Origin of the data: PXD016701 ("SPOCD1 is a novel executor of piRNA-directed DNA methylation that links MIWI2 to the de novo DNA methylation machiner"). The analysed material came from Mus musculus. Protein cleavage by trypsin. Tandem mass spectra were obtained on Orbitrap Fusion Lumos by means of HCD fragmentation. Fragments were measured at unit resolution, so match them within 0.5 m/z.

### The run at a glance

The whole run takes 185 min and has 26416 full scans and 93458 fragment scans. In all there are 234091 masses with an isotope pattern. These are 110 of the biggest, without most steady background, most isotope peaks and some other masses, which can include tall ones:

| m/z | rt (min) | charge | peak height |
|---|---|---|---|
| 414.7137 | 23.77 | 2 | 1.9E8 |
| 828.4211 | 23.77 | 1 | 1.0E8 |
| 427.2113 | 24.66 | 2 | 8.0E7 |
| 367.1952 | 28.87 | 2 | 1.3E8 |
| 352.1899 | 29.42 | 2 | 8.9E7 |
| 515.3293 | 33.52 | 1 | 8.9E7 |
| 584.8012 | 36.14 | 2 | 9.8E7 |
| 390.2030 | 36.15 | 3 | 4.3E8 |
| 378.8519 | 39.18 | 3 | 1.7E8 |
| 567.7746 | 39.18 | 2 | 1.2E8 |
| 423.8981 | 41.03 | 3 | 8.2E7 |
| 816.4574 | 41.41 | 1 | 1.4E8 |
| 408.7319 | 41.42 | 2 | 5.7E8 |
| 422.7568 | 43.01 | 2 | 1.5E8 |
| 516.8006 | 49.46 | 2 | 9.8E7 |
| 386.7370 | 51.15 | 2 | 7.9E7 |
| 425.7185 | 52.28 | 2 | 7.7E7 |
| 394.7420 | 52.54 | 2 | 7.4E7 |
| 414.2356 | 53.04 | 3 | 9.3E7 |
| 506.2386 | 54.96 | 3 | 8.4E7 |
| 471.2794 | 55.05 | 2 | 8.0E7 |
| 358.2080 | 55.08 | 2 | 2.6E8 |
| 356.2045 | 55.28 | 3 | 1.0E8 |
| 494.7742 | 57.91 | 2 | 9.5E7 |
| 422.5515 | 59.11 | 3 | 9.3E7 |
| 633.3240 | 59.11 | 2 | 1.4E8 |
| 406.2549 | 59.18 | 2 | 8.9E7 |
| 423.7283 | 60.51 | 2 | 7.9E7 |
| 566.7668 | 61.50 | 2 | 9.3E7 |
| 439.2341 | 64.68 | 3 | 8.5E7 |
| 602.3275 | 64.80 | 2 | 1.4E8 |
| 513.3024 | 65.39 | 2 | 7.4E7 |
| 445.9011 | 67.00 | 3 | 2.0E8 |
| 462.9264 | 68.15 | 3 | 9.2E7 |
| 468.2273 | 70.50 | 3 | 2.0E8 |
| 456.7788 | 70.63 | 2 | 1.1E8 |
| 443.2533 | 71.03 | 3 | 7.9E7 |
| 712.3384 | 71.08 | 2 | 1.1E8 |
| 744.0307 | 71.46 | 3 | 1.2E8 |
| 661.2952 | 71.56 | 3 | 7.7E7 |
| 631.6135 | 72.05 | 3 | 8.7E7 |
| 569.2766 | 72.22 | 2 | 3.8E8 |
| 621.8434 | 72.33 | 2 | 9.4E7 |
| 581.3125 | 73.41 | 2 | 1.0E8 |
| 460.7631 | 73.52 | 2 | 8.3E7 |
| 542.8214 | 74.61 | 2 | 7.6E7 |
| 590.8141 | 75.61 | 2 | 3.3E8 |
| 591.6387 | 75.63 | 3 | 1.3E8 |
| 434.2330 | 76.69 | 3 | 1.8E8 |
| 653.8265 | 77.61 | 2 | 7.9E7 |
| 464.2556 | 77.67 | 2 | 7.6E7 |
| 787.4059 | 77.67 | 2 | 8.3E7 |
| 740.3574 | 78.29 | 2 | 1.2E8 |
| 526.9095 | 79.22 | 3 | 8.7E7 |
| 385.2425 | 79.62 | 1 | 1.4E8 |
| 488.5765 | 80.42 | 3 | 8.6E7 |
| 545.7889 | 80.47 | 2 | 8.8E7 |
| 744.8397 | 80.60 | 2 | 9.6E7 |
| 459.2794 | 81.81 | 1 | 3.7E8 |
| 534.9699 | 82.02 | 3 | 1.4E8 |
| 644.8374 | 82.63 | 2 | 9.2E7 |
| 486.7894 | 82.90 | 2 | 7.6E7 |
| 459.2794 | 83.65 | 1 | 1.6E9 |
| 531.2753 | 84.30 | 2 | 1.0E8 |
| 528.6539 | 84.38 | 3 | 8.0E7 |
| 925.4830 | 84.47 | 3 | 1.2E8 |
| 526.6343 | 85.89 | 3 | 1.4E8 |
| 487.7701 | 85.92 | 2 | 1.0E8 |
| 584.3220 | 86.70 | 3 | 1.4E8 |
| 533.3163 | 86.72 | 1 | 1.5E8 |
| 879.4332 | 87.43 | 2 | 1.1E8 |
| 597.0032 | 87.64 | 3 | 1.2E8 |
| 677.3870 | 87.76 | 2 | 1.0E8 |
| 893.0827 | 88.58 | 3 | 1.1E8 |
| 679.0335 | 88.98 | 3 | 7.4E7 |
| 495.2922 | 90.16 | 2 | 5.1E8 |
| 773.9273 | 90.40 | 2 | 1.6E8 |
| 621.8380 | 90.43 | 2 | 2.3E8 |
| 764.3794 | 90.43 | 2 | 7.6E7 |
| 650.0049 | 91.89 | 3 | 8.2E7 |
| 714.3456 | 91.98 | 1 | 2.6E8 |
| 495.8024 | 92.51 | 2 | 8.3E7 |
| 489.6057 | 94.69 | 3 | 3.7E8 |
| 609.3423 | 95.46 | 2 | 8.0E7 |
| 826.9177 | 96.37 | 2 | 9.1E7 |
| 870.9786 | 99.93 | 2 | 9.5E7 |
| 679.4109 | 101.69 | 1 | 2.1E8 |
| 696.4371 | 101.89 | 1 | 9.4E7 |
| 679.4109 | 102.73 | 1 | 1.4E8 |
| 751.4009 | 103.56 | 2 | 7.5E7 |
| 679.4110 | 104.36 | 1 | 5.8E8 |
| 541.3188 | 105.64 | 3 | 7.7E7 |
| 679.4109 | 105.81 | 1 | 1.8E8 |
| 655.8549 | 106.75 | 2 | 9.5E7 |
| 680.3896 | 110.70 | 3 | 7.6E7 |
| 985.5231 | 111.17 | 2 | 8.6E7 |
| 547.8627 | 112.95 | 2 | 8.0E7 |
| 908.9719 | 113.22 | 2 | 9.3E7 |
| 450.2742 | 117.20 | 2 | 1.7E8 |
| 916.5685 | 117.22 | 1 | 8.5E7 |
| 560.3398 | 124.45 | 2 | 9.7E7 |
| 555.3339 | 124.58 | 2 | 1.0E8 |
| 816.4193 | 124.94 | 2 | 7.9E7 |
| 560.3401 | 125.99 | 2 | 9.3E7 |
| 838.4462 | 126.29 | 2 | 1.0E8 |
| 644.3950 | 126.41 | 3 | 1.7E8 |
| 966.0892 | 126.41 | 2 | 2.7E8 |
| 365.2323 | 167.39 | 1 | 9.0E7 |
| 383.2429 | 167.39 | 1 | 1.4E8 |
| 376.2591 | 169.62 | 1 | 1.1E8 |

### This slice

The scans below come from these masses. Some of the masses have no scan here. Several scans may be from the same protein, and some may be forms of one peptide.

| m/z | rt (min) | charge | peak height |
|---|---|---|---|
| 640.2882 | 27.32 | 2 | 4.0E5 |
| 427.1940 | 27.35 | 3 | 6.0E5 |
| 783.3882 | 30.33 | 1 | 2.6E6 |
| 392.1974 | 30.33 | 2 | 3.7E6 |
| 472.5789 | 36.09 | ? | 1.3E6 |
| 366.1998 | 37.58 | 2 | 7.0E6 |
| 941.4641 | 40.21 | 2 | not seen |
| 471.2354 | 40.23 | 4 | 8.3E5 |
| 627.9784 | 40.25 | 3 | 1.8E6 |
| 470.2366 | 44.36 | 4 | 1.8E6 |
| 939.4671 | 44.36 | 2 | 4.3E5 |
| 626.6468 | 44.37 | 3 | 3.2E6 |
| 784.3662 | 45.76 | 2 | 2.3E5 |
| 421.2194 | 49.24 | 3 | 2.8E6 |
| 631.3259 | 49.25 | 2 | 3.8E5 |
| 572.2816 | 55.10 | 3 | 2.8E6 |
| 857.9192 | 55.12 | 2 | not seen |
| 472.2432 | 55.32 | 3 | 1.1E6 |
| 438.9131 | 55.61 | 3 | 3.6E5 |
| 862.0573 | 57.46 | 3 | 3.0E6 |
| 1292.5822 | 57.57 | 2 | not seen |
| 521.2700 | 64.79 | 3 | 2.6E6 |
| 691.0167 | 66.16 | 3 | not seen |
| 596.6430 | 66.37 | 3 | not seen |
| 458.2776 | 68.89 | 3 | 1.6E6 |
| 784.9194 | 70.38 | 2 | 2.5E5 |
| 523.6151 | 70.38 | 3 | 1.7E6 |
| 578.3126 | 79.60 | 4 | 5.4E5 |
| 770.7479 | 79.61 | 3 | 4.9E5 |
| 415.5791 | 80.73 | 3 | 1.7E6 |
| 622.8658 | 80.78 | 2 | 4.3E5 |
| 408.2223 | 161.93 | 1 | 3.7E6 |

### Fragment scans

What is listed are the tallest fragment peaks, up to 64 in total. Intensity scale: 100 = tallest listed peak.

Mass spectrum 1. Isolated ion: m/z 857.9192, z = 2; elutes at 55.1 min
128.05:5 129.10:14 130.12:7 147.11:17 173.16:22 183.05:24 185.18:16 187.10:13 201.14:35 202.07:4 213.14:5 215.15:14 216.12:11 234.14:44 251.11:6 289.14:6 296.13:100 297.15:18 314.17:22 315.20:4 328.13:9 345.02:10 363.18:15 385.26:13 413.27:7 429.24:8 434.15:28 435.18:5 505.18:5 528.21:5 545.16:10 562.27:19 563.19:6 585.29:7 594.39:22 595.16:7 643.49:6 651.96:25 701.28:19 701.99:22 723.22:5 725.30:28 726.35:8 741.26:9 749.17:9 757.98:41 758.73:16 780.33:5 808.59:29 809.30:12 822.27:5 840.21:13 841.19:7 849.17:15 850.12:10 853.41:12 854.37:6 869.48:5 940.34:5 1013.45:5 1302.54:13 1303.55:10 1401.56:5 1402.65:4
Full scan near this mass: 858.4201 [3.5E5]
Annotated peaks: 296.13 (b3-H2O); 234.14 (y2); 757.98 (y13²⁺); 201.14 (b2); 808.59 (y14²⁺); 434.15 (y4); 725.30 (y6); 651.96 (y11²⁺); 183.05 (b2-H2O); 173.16 (a2); 314.17 (b3); 594.39 (y10²⁺); 562.27 (y5); 701.28 (y12²⁺); 147.11 (y1); 849.17 (prec-H2O²⁺); 363.18 (y3); 129.10 (y1-H2O); 385.26 (a4); 1302.54 (y11); 853.41 (y7); 1303.55 (y11 iso1); 545.16 (y5-NH3); 726.35 (y6 iso1); 413.27 (b4); 585.29 (y10-H2O²⁺); 854.37 (y7 iso1); 563.19 (y5 iso1); 528.21 (b5); 1401.56 (y12); 435.18 (y4 iso1); 1013.45 (y8); 1402.65 (y12 iso1)
Match: VTLVDSSC[Carbamidomethyl]KYQAESK (prob. 99%)
Protein: Melanoma-associated antigen B4 (Mageb4, A2A9R3)

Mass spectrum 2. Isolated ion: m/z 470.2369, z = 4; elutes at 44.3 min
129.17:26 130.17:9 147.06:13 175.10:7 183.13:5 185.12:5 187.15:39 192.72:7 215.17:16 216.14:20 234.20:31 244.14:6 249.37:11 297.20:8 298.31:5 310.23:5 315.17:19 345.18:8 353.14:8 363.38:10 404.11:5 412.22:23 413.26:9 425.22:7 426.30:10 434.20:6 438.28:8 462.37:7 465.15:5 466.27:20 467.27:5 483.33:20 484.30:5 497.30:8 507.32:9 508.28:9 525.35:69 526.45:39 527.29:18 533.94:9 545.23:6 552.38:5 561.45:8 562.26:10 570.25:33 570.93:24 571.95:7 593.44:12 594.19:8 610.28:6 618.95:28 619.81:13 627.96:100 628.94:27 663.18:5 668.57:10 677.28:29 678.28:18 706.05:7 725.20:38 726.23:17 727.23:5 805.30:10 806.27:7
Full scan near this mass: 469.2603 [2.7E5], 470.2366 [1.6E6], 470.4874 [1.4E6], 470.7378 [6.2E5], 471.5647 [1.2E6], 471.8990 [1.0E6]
Annotated peaks: 627.96 (y11²⁺); 525.35 (b5); 570.25 (y10²⁺); 234.20 (y2); 677.28 (y6); 412.22 (b4); 483.33 (y8²⁺); 216.14 (b2); 315.17 (b3); 147.06 (y1); 805.30 (y7); 562.26 (y5); 507.32 (b5-H2O); 297.20 (b3-H2O); 497.30 (a5); 345.18 (y3-H2O); 545.23 (y5-NH3); 434.20 (y4)
Match: SKVPLVDSSC[Carbamidomethyl]KDQAESK (prob. 99%)
Protein: Melanoma-associated antigen B4 (Mageb4, A2A9R3)

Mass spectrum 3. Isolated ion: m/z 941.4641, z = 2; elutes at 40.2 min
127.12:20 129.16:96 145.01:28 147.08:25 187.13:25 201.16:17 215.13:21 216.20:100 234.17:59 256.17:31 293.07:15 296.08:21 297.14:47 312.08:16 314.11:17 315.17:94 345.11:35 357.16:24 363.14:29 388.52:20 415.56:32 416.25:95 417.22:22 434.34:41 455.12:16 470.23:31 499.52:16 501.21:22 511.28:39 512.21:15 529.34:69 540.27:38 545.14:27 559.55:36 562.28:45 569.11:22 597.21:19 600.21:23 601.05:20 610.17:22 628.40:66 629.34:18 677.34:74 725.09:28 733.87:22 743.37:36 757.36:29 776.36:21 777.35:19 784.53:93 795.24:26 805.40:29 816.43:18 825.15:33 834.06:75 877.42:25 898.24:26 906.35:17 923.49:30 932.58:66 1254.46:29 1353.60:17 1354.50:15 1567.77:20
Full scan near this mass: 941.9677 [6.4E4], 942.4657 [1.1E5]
Annotated peaks: 216.20 (b2); 129.16 (y1-H2O); 416.25 (b4); 315.17 (b3); 784.53 (y14²⁺); 834.06 (y15²⁺); 677.34 (y6); 529.34 (b5); 932.58 (prec-H2O²⁺); 628.40 (b6); 234.17 (y2); 297.14 (b3-H2O); 562.28 (y5); 434.34 (y4); 511.28 (b5-H2O); 743.37 (b7); 825.15 (b15²⁺ or y15-H2O²⁺); 805.40 (y7); 1254.46 (y11); 363.14 (y3); 725.09 (b13²⁺ or y13-H2O²⁺); 898.24 (y16²⁺); 147.08 (y1); 733.87 (y13²⁺); 1567.77 (y14); 629.34 (b6 iso1); 1353.60 (y12); 1354.50 (y12 iso1)
Match: SKVTLVDSSC[Carbamidomethyl]KDQAESK (prob. 99%)
Protein: Melanoma-associated antigen B4 (Mageb4, A2A9R3)

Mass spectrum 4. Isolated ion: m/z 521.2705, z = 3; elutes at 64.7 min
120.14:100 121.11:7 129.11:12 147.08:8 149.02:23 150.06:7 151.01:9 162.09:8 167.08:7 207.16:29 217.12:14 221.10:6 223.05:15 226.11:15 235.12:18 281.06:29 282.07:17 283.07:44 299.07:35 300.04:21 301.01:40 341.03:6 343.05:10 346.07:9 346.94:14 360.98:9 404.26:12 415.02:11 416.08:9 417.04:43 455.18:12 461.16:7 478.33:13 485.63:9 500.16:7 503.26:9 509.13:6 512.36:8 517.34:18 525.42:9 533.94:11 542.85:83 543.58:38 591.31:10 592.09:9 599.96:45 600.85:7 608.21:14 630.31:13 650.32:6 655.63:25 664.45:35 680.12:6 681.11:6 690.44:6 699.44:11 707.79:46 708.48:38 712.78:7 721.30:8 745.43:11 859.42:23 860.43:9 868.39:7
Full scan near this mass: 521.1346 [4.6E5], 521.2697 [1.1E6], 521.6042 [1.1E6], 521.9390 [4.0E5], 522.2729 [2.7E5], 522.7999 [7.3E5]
Annotated peaks: 120.14 (immonium F); 542.85 (y9²⁺); 707.79 (y12²⁺); 599.96 (y10²⁺); 664.45 (y11²⁺); 207.16 (a2); 859.42 (y7); 235.12 (b2); 517.34 (y4); 217.12 (b2-H2O); 630.31 (y5 or b11²⁺); 478.33 (b4); 404.26 (y3); 129.11 (y1-H2O); 745.43 (y6); 346.07 (b3-H2O); 860.43 (y7 iso1); 147.08 (y1); 461.16 (b4-NH3)
Match: FSENPQNDLLTRK (prob. 99%)
Protein: Melanoma-associated antigen B4 (Mageb4, A2A9R3)

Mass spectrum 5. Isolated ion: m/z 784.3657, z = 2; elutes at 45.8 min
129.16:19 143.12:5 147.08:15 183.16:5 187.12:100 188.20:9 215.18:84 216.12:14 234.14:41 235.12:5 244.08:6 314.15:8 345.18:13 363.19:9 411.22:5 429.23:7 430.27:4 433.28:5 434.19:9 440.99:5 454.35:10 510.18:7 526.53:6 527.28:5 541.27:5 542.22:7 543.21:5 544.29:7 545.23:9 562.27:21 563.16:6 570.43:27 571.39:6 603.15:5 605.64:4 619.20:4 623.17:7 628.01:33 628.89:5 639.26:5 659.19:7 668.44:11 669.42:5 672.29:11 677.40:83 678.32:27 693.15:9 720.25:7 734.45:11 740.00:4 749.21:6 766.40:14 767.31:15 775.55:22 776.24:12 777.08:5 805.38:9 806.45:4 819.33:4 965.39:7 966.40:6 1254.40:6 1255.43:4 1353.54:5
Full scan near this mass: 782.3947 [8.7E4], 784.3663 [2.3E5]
Against scan 3, this peptide measures about 314.20 Da lighter. Shared peaks include that scan's y1, y2, y3, y4, y5, y7, y11 and y12. Shifted by that mass: scan 3's b5 to 215.18 (b2 here), b6 to 314.15 (b3 here), b7 to 429.23 (b4 here).
Annotated peaks: 187.12 (a2); 215.18 (b2); 677.40 (y6 or y12²⁺); 234.14 (y2); 628.01 (y11²⁺); 570.43 (y10²⁺); 775.55 (prec-H2O²⁺); 562.27 (y5); 129.16 (y1-H2O); 147.08 (y1); 345.18 (y3-H2O); 363.19 (y3); 545.23 (y5-NH3); 805.38 (y7); 434.19 (y4); 314.15 (b3); 965.39 (y8); 429.23 (b4); 544.29 (y5-H2O); 563.16 (y5 iso1); 1254.40 (y11); 411.22 (b4-H2O); 1353.54 (y12); 1255.43 (y11 iso1); 806.45 (y7 iso1)
Match: TLVDSSC[Carbamidomethyl]KDQAESK (prob. 99%)
Protein: Melanoma-associated antigen B4 (Mageb4, A2A9R3)

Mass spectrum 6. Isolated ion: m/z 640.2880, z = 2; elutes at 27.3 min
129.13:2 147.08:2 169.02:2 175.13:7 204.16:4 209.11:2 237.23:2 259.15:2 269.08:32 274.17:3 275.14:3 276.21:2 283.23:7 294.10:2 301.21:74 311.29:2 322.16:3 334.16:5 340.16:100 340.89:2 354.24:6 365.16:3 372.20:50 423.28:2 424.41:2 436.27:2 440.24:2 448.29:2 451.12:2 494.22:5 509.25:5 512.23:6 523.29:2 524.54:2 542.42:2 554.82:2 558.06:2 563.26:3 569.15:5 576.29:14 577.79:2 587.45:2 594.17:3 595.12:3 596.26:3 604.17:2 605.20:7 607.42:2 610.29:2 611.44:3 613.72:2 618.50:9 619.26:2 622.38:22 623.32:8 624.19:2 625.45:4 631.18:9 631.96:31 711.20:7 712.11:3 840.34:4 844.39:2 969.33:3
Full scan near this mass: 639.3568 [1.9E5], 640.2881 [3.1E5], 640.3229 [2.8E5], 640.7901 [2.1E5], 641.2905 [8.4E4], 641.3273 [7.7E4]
Annotated peaks: 631.18 (prec-H2O²⁺); 283.23 (a3); 711.20 (y6); 175.13 (y1); 569.15 (b5); 840.34 (y7); 712.11 (y6 iso1); 969.33 (y8); 844.39 (b8); 423.28 (b4-NH3); 259.15 (y2-NH3); 440.24 (b4); 311.29 (b3); 436.27 (y3); 523.29 (y4); 294.10 (b3-NH3)
Match: GPREESTSC[Carbamidomethyl]TR (prob. 99%)
Protein: Melanoma-associated antigen B4 (Mageb4, A2A9R3)

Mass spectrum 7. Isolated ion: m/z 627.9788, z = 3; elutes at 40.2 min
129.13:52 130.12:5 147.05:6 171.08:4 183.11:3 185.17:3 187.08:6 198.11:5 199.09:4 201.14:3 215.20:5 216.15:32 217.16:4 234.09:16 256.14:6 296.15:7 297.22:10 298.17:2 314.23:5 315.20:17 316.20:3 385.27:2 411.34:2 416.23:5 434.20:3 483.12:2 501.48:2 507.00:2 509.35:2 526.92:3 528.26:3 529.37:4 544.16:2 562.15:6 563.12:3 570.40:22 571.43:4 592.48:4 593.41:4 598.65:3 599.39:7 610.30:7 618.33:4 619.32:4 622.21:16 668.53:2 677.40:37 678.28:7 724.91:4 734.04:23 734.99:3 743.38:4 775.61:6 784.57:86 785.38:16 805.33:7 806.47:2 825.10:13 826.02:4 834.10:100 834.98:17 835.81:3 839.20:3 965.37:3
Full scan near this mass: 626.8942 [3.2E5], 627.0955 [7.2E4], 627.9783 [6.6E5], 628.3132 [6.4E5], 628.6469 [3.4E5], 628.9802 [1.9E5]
The same neutral mass as scan 3, at another charge and at about the same time. Recurring here: that scan's y1, y2, y4, y5, y7, y13²⁺, y14²⁺ and y15²⁺.
Annotated peaks: 834.10 (y15²⁺); 784.57 (y14²⁺); 129.13 (y1-H2O); 677.40 (y12²⁺ or y6); 216.15 (b2); 734.04 (y13²⁺); 570.40 (y10²⁺); 315.20 (b3); 622.21 (prec-H2O³⁺); 234.09 (y2); 825.10 (b15²⁺ or y15-H2O²⁺); 297.22 (b3-H2O); 805.33 (y7); 610.30 (b6-H2O); 562.15 (y5); 147.05 (y1); 198.11 (b2-H2O); 529.37 (b5); 743.38 (b7); 965.37 (y8); 434.20 (y4); 563.12 (y5 iso1); 806.47 (y7 iso1)
Match: SKVTLVDSSC[Carbamidomethyl]KDQAESK (prob. 99%)
Protein: Melanoma-associated antigen B4 (Mageb4, A2A9R3)

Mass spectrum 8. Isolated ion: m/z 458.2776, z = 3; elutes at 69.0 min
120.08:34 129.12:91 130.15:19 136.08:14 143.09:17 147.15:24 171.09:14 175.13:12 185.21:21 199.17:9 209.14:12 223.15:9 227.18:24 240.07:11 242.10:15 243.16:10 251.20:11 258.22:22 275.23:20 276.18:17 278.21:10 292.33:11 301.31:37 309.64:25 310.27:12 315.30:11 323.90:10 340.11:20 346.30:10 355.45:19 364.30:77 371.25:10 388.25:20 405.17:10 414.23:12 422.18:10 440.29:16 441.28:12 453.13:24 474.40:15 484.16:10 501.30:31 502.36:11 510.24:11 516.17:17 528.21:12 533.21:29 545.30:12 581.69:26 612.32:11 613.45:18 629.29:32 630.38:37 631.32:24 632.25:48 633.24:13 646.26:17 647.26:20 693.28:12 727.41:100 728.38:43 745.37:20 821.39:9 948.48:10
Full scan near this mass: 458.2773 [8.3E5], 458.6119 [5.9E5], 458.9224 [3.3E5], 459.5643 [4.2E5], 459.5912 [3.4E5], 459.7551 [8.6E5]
Annotated peaks: 727.41 (y6); 129.12 (y1-H2O); 364.30 (y6²⁺); 728.38 (y6 iso1); 630.38 (y5); 120.08 (immonium F); 501.30 (y4); 533.21 (b4); 147.15 (y1); 275.23 (y2); 388.25 (y3); 613.45 (y10²⁺); 516.17 (b4-NH3); 646.26 (b5); 502.36 (y4 iso1); 251.20 (y4²⁺); 371.25 (y3-NH3); 323.90 (b5²⁺ or y8³⁺); 405.17 (b3)
Match: FKEQLPEILKK (prob. 99%)
Protein: Melanoma-associated antigen B4 (Mageb4, A2A9R3)

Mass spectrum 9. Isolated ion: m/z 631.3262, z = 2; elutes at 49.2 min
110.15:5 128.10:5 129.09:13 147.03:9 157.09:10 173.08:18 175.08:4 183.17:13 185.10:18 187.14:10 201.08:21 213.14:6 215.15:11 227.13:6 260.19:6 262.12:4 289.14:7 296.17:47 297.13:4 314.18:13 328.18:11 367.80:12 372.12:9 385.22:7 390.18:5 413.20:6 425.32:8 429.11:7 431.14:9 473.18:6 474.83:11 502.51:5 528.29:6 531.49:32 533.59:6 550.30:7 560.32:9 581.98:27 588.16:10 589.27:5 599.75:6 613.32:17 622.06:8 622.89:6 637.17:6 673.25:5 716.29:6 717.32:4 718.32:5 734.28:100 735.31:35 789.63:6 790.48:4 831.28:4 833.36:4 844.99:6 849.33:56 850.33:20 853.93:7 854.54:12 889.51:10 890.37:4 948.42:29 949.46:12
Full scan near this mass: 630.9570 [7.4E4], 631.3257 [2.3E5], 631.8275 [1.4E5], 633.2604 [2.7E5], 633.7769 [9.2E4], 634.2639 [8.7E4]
Annotated peaks: 734.28 (y6); 849.33 (y7); 296.17 (b3-H2O); 735.31 (y6 iso1); 531.49 (y9²⁺); 948.42 (y8); 581.98 (y10²⁺); 201.08 (b2); 850.33 (y7 iso1); 173.08 (a2); 314.18 (b3); 129.09 (y1-H2O); 183.17 (b2-H2O); 949.46 (y8 iso1); 367.80 (y6²⁺); 474.83 (y8²⁺); 372.12 (y3-H2O); 147.03 (y1); 425.32 (y7²⁺); 550.30 (y4); 385.22 (a4); 528.29 (b5); 716.29 (y6-H2O); 413.20 (b4); 637.17 (y5); 390.18 (y3); 831.28 (y7-H2O); 262.12 (y2)
Match: VTLVDPSC[Carbamidomethyl]KDK (prob. 99%)
Protein: Melanoma-associated antigen B4 (Mageb4, A2A9R3)

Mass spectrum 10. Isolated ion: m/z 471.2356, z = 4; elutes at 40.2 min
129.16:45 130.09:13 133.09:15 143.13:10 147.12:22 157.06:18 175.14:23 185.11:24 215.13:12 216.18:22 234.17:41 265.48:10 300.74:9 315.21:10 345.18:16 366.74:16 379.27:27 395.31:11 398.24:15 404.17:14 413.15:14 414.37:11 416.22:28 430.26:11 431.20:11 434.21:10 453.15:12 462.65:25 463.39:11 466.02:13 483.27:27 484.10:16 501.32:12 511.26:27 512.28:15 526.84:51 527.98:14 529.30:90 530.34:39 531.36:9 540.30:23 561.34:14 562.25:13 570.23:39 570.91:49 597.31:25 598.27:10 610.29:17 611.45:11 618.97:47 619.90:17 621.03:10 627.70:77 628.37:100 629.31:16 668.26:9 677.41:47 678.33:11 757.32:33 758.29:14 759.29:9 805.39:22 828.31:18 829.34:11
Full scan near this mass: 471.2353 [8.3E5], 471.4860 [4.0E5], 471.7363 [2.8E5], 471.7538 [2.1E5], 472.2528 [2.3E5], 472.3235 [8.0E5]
The same neutral mass as scan 3, at another charge and at about the same time. The peaks in common include that scan's b3, b5, b6, y1, y2, y4, y5 and y7.
Annotated peaks: 628.37 (b6); 529.30 (b5); 627.70 (y11²⁺); 526.84 (y9²⁺); 677.41 (y6 or y12²⁺); 129.16 (y1-H2O); 234.17 (y2); 530.34 (b5 iso1); 570.23 (y10²⁺); 416.22 (b4 or y4-H2O); 483.27 (y8²⁺); 216.18 (b2); 805.39 (y7); 147.12 (y1); 345.18 (y3-H2O); 629.31 (b6 iso1); 398.24 (b4-H2O); 562.25 (y5); 434.21 (y4); 315.21 (b3)
Match: SKVTLVDSSC[Carbamidomethyl]KDQAESK (prob. 99%)
Protein: Melanoma-associated antigen B4 (Mageb4, A2A9R3)

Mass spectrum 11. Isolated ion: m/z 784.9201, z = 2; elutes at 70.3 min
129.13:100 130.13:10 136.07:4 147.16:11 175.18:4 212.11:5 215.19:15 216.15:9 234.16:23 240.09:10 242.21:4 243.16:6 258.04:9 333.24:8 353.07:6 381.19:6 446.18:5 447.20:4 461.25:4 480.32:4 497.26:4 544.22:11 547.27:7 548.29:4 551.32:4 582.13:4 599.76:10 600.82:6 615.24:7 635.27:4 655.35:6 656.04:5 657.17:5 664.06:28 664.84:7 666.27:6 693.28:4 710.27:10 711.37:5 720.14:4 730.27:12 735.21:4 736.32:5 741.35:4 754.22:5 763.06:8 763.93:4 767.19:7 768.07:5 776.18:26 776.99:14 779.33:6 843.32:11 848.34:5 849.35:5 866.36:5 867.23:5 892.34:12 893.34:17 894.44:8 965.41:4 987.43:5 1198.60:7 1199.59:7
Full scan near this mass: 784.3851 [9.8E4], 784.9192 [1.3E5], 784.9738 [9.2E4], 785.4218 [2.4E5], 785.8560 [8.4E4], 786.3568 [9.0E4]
Annotated peaks: 129.13 (y1-H2O); 664.06 (y12²⁺); 776.18 (prec-H2O²⁺); 234.16 (y2); 215.19 (a2); 147.16 (y1); 710.27 (y6); 599.76 (y11²⁺); 333.24 (y3); 547.27 (y5); 1198.60 (y11); 243.16 (b2); 987.43 (y9); 446.18 (y4); 711.37 (y6 iso1); 551.32 (y10²⁺); 693.28 (y6-NH3); 136.07 (immonium Y)
Match: EIKPNGGYYTLVSK (prob. 99%)
Protein: Melanoma-associated antigen B4 (Mageb4, A2A9R3)

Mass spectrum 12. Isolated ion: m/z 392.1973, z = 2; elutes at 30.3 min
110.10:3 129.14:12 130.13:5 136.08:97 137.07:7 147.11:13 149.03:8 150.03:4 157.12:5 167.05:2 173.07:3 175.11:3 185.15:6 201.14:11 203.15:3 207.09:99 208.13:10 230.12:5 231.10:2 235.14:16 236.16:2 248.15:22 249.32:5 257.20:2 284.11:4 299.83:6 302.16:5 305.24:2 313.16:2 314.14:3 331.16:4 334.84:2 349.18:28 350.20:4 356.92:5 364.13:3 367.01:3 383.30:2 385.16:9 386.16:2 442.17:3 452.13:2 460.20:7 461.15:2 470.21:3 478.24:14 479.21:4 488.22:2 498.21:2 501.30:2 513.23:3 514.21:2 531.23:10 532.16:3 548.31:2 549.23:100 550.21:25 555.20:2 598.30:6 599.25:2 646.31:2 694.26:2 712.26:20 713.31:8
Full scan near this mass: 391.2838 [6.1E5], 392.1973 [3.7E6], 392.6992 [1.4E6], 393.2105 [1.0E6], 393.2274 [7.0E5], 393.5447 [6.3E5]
Annotated peaks: 549.23 (y5); 207.09 (a2); 136.08 (immonium Y); 349.18 (y3); 550.21 (y5 iso1); 248.15 (y2); 712.26 (y6); 235.14 (b2); 478.24 (y4); 147.11 (y1); 129.14 (y1-H2O); 531.23 (y5-H2O); 713.31 (y6 iso1); 460.20 (y4-H2O); 230.12 (y2-H2O); 350.20 (y3 iso1); 331.16 (y3-H2O); 479.21 (y4 iso1)
Match: AYAETTK (prob. 99%)
Protein: Melanoma-associated antigen B4 (Mageb4, A2A9R3)

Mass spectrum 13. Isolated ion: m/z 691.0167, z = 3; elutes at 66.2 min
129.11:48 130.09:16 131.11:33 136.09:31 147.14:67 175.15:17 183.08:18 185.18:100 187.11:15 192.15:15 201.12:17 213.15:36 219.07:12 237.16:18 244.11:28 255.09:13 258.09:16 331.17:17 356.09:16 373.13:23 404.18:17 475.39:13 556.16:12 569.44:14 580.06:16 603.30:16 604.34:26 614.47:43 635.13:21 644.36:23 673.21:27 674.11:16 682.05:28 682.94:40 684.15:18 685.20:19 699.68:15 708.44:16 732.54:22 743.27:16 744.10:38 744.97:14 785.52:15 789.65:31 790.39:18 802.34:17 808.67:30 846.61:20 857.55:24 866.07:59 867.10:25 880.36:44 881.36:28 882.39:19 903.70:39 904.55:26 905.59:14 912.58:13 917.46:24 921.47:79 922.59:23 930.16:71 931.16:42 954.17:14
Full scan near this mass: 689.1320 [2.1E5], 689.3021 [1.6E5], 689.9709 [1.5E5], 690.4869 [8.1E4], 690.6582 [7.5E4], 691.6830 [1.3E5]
Annotated peaks: 185.18 (a2); 930.16 (y17²⁺); 147.14 (y1); 866.07 (y16²⁺); 129.11 (y1-H2O); 744.10 (y14²⁺); 213.15 (b2); 808.67 (y15²⁺); 917.46 (y9); 644.36 (y12²⁺); 685.20 (prec-H2O³⁺); 802.34 (y8); 404.18 (y4); 580.06 (y11²⁺); 603.30 (y6); 708.44 (y13²⁺); 258.09 (y2-H2O); 954.17 (b18-H2O²⁺)
Match: LVQDEAQELQDAQAKAGEK (prob. 99%)
Protein: Melanoma-associated antigen B4 (Mageb4, A2A9R3)

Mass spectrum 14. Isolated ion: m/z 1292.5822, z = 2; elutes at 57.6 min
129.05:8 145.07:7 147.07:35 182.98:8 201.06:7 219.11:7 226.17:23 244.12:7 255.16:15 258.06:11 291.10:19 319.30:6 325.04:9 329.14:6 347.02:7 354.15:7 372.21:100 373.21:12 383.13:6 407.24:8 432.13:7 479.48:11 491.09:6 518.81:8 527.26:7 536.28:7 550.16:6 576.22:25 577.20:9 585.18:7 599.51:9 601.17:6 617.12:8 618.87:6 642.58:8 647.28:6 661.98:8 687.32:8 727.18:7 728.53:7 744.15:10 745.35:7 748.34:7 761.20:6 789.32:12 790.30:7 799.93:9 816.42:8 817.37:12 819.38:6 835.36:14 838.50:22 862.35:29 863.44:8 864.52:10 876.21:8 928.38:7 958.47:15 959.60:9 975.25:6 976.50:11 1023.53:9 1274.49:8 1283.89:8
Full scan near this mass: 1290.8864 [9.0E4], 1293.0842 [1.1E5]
Annotated peaks: 372.21 (y3); 147.07 (y1); 576.22 (y5); 255.16 (b3-H2O); 835.36 (y8); 373.21 (y3 iso1); 817.37 (y8-H2O); 258.06 (y2-NH3); 1023.53 (y10); 577.20 (y5 iso1); 617.12 (b6); 129.05 (y1-H2O); 687.32 (b7-NH3); 928.38 (b9-H2O); 354.15 (y3-H2O); 748.34 (y7); 647.28 (y6)
Match: GKSPSC[Carbamidomethyl]SNQDSGDAVASTSTAGFPQK (prob. 90%)
Protein: Melanoma-associated antigen B4 (Mageb4, A2A9R3)

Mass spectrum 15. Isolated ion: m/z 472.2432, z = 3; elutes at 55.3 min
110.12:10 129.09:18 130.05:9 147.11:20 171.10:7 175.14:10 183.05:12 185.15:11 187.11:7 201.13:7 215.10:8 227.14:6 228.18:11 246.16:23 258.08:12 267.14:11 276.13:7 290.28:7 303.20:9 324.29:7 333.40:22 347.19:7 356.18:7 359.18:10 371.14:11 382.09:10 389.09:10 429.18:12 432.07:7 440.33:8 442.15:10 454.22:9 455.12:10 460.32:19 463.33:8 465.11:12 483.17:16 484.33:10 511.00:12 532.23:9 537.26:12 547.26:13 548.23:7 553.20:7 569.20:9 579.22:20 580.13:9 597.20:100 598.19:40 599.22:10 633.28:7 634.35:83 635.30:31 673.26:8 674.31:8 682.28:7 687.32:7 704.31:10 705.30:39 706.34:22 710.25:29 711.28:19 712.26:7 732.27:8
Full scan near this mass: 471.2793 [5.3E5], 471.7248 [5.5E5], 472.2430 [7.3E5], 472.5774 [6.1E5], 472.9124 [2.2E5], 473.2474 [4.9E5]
Annotated peaks: 597.20 (b5); 634.35 (y6); 598.19 (b5 iso1); 705.30 (y7); 635.30 (y6 iso1); 710.25 (b6); 246.16 (y2); 706.34 (y7 iso1); 147.11 (y1); 579.22 (b5-H2O); 460.32 (y4); 129.09 (y1-H2O); 483.17 (b4); 547.26 (y5); 465.11 (b4-H2O); 267.14 (b2); 228.18 (y2-H2O); 359.18 (y3); 382.09 (b3); 455.12 (a4); 569.20 (a5)
Match: HEDTNLASSTIVK (prob. 99%)
Protein: Beta-arrestin-2 (Arrb2, Q91YI4)

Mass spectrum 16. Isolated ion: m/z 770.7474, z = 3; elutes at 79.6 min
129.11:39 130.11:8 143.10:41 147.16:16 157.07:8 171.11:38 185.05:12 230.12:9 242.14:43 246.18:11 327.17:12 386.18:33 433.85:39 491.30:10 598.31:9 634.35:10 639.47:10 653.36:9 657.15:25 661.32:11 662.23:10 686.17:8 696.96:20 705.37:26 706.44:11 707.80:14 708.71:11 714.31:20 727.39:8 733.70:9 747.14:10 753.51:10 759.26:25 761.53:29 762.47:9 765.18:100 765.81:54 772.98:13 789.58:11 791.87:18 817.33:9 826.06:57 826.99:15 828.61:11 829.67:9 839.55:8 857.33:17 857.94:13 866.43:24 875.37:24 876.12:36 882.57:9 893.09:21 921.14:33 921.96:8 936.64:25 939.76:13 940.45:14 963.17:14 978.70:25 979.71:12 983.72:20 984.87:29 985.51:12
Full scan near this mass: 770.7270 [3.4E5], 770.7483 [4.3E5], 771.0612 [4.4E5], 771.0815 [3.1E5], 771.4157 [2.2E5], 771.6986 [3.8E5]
Relative to scan 15, the neutral mass is about 895.51 Da heavier. Shared peaks include scan 15's y1, y2, y6 and y7.
Annotated peaks: 765.18 (prec-H2O³⁺); 242.14 (b3); 143.10 (a2); 129.11 (y1-H2O); 171.11 (b2); 921.14 (y17²⁺); 705.37 (y7); 978.70 (y18²⁺); 714.31 (y20³⁺); 147.16 (y1); 707.80 (y13²⁺); 706.44 (y7 iso1); 246.18 (y2); 828.61 (y15²⁺); 634.35 (y6); 747.14 (b14²⁺); 639.47 (y12²⁺ or b12²⁺); 882.57 (b17²⁺)
Match: GLALDGQLKHEDTNLASSTIVK (prob. 99%)
Protein: Beta-arrestin-2 (Arrb2, Q91YI4)

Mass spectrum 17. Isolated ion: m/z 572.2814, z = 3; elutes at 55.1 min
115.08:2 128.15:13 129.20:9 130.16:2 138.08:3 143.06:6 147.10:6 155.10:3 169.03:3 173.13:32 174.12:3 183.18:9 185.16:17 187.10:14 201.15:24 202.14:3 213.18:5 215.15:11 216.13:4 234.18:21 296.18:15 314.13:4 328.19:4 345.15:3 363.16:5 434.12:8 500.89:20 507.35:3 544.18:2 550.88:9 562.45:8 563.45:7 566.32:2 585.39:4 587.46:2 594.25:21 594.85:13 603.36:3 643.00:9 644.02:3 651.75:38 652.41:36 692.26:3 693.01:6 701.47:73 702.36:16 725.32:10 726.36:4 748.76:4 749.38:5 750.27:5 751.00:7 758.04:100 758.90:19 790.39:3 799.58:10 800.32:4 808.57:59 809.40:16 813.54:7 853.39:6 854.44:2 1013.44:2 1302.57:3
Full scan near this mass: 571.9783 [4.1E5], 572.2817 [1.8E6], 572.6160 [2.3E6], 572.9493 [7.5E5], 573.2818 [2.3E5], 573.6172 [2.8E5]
Same neutral mass as scan 1, at another charge and at about the same time. Recurring here: scan 1's y7, y8, y10²⁺, y11, y11²⁺, y12²⁺, y13²⁺ and y14²⁺.
Annotated peaks: 758.04 (y13²⁺); 701.47 (y12²⁺); 808.57 (y14²⁺); 651.75 (y11²⁺); 173.13 (a2); 201.15 (b2); 234.18 (y2); 594.25 (y10²⁺); 296.18 (b3-H2O); 725.32 (y6); 799.58 (y14-H2O²⁺); 643.00 (y11-H2O²⁺); 183.18 (b2-H2O); 550.88 (y9²⁺); 434.12 (y4); 562.45 (y5); 853.39 (y7); 147.10 (y1); 363.16 (y3); 585.39 (y10-H2O²⁺); 314.13 (b3); 726.36 (y6 iso1); 507.35 (y8²⁺); 345.15 (y3-H2O); 1302.57 (y11); 854.44 (y7 iso1); 1013.44 (y8)
Match: VTLVDSSC[Carbamidomethyl]KYQAESK (prob. 99%)
Protein: Melanoma-associated antigen B4 (Mageb4, A2A9R3)

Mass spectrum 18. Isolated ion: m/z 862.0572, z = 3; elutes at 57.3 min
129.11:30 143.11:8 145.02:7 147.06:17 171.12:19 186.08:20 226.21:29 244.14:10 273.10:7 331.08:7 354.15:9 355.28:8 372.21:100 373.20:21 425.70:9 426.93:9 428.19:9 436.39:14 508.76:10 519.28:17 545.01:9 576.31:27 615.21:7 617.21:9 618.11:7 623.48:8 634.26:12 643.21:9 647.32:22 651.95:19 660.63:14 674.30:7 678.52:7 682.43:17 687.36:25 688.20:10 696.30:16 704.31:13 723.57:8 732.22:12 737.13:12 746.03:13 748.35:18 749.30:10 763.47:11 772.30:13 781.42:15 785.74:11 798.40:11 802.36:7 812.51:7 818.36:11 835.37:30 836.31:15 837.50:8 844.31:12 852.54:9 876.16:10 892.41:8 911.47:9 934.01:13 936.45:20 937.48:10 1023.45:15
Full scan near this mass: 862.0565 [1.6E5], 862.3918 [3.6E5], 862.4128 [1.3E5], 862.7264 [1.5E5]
The same neutral mass as scan 14, in a different charge state and at about the same time. The peaks in common include scan 14's b6, y1, y3, y5, y6, y7, y8 and y10.
Annotated peaks: 372.21 (y3); 835.37 (y8); 129.11 (y1-H2O); 576.31 (y5); 647.32 (y6); 373.20 (y3 iso1); 936.45 (y9); 186.08 (b2); 748.35 (y7); 147.06 (y1); 519.28 (y4); 696.30 (b14²⁺); 781.42 (b16²⁺); 1023.45 (y10); 836.31 (y8 iso1); 704.31 (b7); 746.03 (b15²⁺); 772.30 (b16-H2O²⁺); 818.36 (b8); 937.48 (y9 iso1); 749.30 (y7 iso1); 354.15 (y3-H2O); 617.21 (b6); 273.10 (b3)
Match: GKSPSC[Carbamidomethyl]SNQDSGDAVASTSTAGFPQK (prob. 99%)
Protein: Melanoma-associated antigen B4 (Mageb4, A2A9R3)

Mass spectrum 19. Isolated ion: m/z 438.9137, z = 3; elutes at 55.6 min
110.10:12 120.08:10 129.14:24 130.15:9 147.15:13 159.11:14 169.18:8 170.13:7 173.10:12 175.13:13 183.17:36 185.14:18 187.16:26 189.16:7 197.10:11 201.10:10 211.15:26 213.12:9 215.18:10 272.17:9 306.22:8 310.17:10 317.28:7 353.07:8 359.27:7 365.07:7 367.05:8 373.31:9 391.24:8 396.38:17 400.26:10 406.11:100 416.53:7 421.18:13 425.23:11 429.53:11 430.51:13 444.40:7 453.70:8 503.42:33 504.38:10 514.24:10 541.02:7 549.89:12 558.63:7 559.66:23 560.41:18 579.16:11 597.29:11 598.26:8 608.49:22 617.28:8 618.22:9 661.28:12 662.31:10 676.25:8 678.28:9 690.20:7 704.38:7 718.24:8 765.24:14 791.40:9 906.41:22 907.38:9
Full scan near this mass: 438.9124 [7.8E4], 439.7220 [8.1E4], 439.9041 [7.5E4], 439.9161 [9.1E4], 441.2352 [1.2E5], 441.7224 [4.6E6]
Annotated peaks: 406.11 (y12³⁺); 503.42 (y10²⁺); 559.66 (y11²⁺); 906.41 (y9); 608.49 (y12²⁺); 560.41 (y5); 396.38 (y8²⁺); 159.11 (y3²⁺); 197.10 (b2); 310.17 (b3); 907.38 (y9 iso1); 791.40 (y8); 617.28 (y6); 453.70 (y9²⁺); 169.18 (a2); 391.24 (b4-H2O); 353.07 (y7²⁺); 306.22 (b6²⁺); 704.38 (y7); 317.28 (y3); 189.16 (y2)
Match: VPLVDSSGKDKAV (prob. 99%)
Protein: Melanoma-associated antigen B4 (Mageb4, A2A9R3)

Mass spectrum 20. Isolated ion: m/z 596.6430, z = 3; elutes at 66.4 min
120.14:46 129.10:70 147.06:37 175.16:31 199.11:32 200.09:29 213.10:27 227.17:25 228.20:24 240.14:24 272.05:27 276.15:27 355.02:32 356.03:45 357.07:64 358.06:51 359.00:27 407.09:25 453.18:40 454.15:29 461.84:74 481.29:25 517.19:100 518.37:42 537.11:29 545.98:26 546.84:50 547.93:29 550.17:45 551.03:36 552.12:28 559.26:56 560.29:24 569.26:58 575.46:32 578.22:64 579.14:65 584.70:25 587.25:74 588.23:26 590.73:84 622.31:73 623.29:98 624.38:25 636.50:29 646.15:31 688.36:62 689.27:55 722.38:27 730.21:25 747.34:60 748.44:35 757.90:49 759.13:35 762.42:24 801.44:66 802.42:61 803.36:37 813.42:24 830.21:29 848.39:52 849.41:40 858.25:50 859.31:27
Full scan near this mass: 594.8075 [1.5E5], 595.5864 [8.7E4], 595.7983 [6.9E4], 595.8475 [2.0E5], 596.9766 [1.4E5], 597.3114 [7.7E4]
Annotated peaks: 129.10 (a1); 801.44 (y7); 688.36 (y6); 569.26 (b5); 559.26 (y5); 858.25 (b7); 550.17 (b9²⁺); 175.16 (y1); 636.50 (y11-H2O²⁺); 272.05 (b2); 859.31 (b7 iso1); 407.09 (y10³⁺); 560.29 (y5 iso1)
Match: RDPEAC[Carbamidomethyl]EKLEATVLR via the M+1 peak (prob. 99%)
Protein: Transducin beta-like protein 3 (Tbl3, Q8C4J7)

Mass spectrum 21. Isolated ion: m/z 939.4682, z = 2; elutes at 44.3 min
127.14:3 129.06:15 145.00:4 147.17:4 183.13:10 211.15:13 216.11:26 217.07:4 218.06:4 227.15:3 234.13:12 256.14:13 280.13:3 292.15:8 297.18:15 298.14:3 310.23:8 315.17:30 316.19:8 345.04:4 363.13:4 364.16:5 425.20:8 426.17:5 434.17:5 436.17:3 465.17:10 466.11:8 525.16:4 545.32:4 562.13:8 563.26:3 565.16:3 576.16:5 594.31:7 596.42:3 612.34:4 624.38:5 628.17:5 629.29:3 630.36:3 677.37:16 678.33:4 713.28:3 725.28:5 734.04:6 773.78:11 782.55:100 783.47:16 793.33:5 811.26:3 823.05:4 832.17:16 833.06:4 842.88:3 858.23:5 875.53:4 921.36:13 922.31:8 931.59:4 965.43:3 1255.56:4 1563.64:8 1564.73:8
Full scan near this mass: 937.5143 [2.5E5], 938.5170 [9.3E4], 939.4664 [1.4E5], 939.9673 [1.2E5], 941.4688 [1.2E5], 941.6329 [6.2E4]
The same neutral mass as scan 2, at another charge and at about the same time. The peaks in common include that scan's b2, b3, y1, y2, y4, y5 and y6.
Annotated peaks: 782.55 (y14²⁺); 315.17 (b3); 216.11 (b2); 832.17 (y15²⁺); 677.37 (y6); 129.06 (y1-H2O); 297.18 (b3-H2O); 234.13 (y2); 1563.64 (y14); 562.13 (y5); 1564.73 (y14 iso1); 734.04 (y13²⁺); 624.38 (b6); 434.17 (y4); 147.17 (y1); 363.13 (y3); 678.33 (y6 iso1); 545.32 (y5-NH3); 965.43 (y8); 596.42 (a6); 563.26 (y5 iso1)
Match: SKVPLVDSSC[Carbamidomethyl]KDQAESK (prob. 99%)
Protein: Melanoma-associated antigen B4 (Mageb4, A2A9R3)

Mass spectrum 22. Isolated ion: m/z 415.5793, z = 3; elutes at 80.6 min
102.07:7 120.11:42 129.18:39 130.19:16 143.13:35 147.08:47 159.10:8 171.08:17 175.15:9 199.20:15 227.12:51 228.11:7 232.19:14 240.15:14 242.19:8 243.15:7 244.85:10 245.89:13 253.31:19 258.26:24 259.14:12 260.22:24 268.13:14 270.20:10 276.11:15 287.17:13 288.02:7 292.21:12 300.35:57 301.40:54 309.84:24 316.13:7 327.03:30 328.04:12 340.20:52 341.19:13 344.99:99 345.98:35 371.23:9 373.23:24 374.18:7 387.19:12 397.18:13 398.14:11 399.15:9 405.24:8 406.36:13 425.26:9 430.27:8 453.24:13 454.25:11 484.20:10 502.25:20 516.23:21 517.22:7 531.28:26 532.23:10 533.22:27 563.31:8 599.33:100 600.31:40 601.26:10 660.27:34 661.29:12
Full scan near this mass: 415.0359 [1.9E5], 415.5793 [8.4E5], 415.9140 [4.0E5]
Relative to scan 8, the neutral mass is about 128.09 Da lighter. The peaks in common include that scan's b3, b4 and y1. Moved by the same mass, divided by the ion's charge: that scan's y3 to 260.22 (y2 here), y4 to 373.23 (y3 here), y5 to 502.25 (y4 here), y6 to 599.33 (y5 here), y6²⁺ to 300.35 (y5²⁺ here).
Annotated peaks: 599.33 (y5); 300.35 (y5²⁺); 147.08 (y1); 120.11 (immonium F); 600.31 (y5 iso1); 533.22 (b4); 260.22 (y2); 373.23 (y3); 516.23 (b4-NH3); 502.25 (y4); 276.11 (b2); 387.19 (b3-H2O); 242.19 (y2-H2O); 405.24 (b3); 374.18 (y3 iso1); 517.22 (b4-NH3 iso1)
Match: FKEQLPEILK (prob. 99%)
Protein: Melanoma-associated antigen B4 (Mageb4, A2A9R3)

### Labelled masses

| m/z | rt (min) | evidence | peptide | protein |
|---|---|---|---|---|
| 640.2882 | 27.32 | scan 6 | GPREESTSC[Carbamidomethyl]TR | Mageb4 |
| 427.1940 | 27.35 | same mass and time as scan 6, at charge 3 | GPREESTSC[Carbamidomethyl]TR | Mageb4 |
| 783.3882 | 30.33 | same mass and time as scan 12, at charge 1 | AYAETTK | Mageb4 |
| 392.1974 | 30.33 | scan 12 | AYAETTK | Mageb4 |
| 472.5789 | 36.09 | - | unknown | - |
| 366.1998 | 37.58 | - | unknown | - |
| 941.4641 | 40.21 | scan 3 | SKVTLVDSSC[Carbamidomethyl]KDQAESK | Mageb4 |
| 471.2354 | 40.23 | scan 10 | SKVTLVDSSC[Carbamidomethyl]KDQAESK | Mageb4 |
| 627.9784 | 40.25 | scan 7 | SKVTLVDSSC[Carbamidomethyl]KDQAESK | Mageb4 |
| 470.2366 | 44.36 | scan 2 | SKVPLVDSSC[Carbamidomethyl]KDQAESK | Mageb4 |
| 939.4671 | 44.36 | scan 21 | SKVPLVDSSC[Carbamidomethyl]KDQAESK | Mageb4 |
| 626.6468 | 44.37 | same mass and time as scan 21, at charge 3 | SKVPLVDSSC[Carbamidomethyl]KDQAESK | Mageb4 |
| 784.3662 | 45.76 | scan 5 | TLVDSSC[Carbamidomethyl]KDQAESK | Mageb4 |
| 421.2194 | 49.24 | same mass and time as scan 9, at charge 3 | VTLVDPSC[Carbamidomethyl]KDK | Mageb4 |
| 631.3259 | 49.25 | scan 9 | VTLVDPSC[Carbamidomethyl]KDK | Mageb4 |
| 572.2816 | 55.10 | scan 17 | VTLVDSSC[Carbamidomethyl]KYQAESK | Mageb4 |
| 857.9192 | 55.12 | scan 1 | VTLVDSSC[Carbamidomethyl]KYQAESK | Mageb4 |
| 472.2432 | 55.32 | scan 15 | HEDTNLASSTIVK | Arrb2 |
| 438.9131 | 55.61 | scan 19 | VPLVDSSGKDKAV | Mageb4 |
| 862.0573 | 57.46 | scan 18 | GKSPSC[Carbamidomethyl]SNQDSGDAVASTSTAGFPQK | Mageb4 |
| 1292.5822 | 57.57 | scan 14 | GKSPSC[Carbamidomethyl]SNQDSGDAVASTSTAGFPQK | Mageb4 |
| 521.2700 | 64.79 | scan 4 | FSENPQNDLLTRK | Mageb4 |
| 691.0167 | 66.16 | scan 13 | LVQDEAQELQDAQAKAGEK | Mageb4 |
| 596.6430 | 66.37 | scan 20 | RDPEAC[Carbamidomethyl]EKLEATVLR via the M+1 peak | Tbl3 |
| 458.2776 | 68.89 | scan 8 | FKEQLPEILKK | Mageb4 |
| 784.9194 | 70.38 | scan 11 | EIKPNGGYYTLVSK | Mageb4 |
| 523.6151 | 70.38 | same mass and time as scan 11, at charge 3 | EIKPNGGYYTLVSK | Mageb4 |
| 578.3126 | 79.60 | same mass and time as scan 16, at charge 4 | GLALDGQLKHEDTNLASSTIVK | Arrb2 |
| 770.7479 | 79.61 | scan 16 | GLALDGQLKHEDTNLASSTIVK | Arrb2 |
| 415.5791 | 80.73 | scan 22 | FKEQLPEILK | Mageb4 |
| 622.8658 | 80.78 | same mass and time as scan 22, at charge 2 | FKEQLPEILK | Mageb4 |
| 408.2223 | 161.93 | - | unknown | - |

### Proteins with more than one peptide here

- Scans 1, 2, 3, 4, 5, 6, 7, 8, 9, 10, 11, 12, 13, 14, 17, 18, 19, 21 and 22: 14 peptides of Melanoma-associated antigen B4 (Mageb4, A2A9R3). These scans cover residues 17-61, 88-98, 102-114, 145-155, 170-183, 279-285, 338-367, 395-411, 456-466 and 544-556 of its 556 residues.
- Scans 15 and 16: 2 peptides of Beta-arrestin-2 (Arrb2, Q91YI4). These scans cover residues 288-309 of its 410 residues.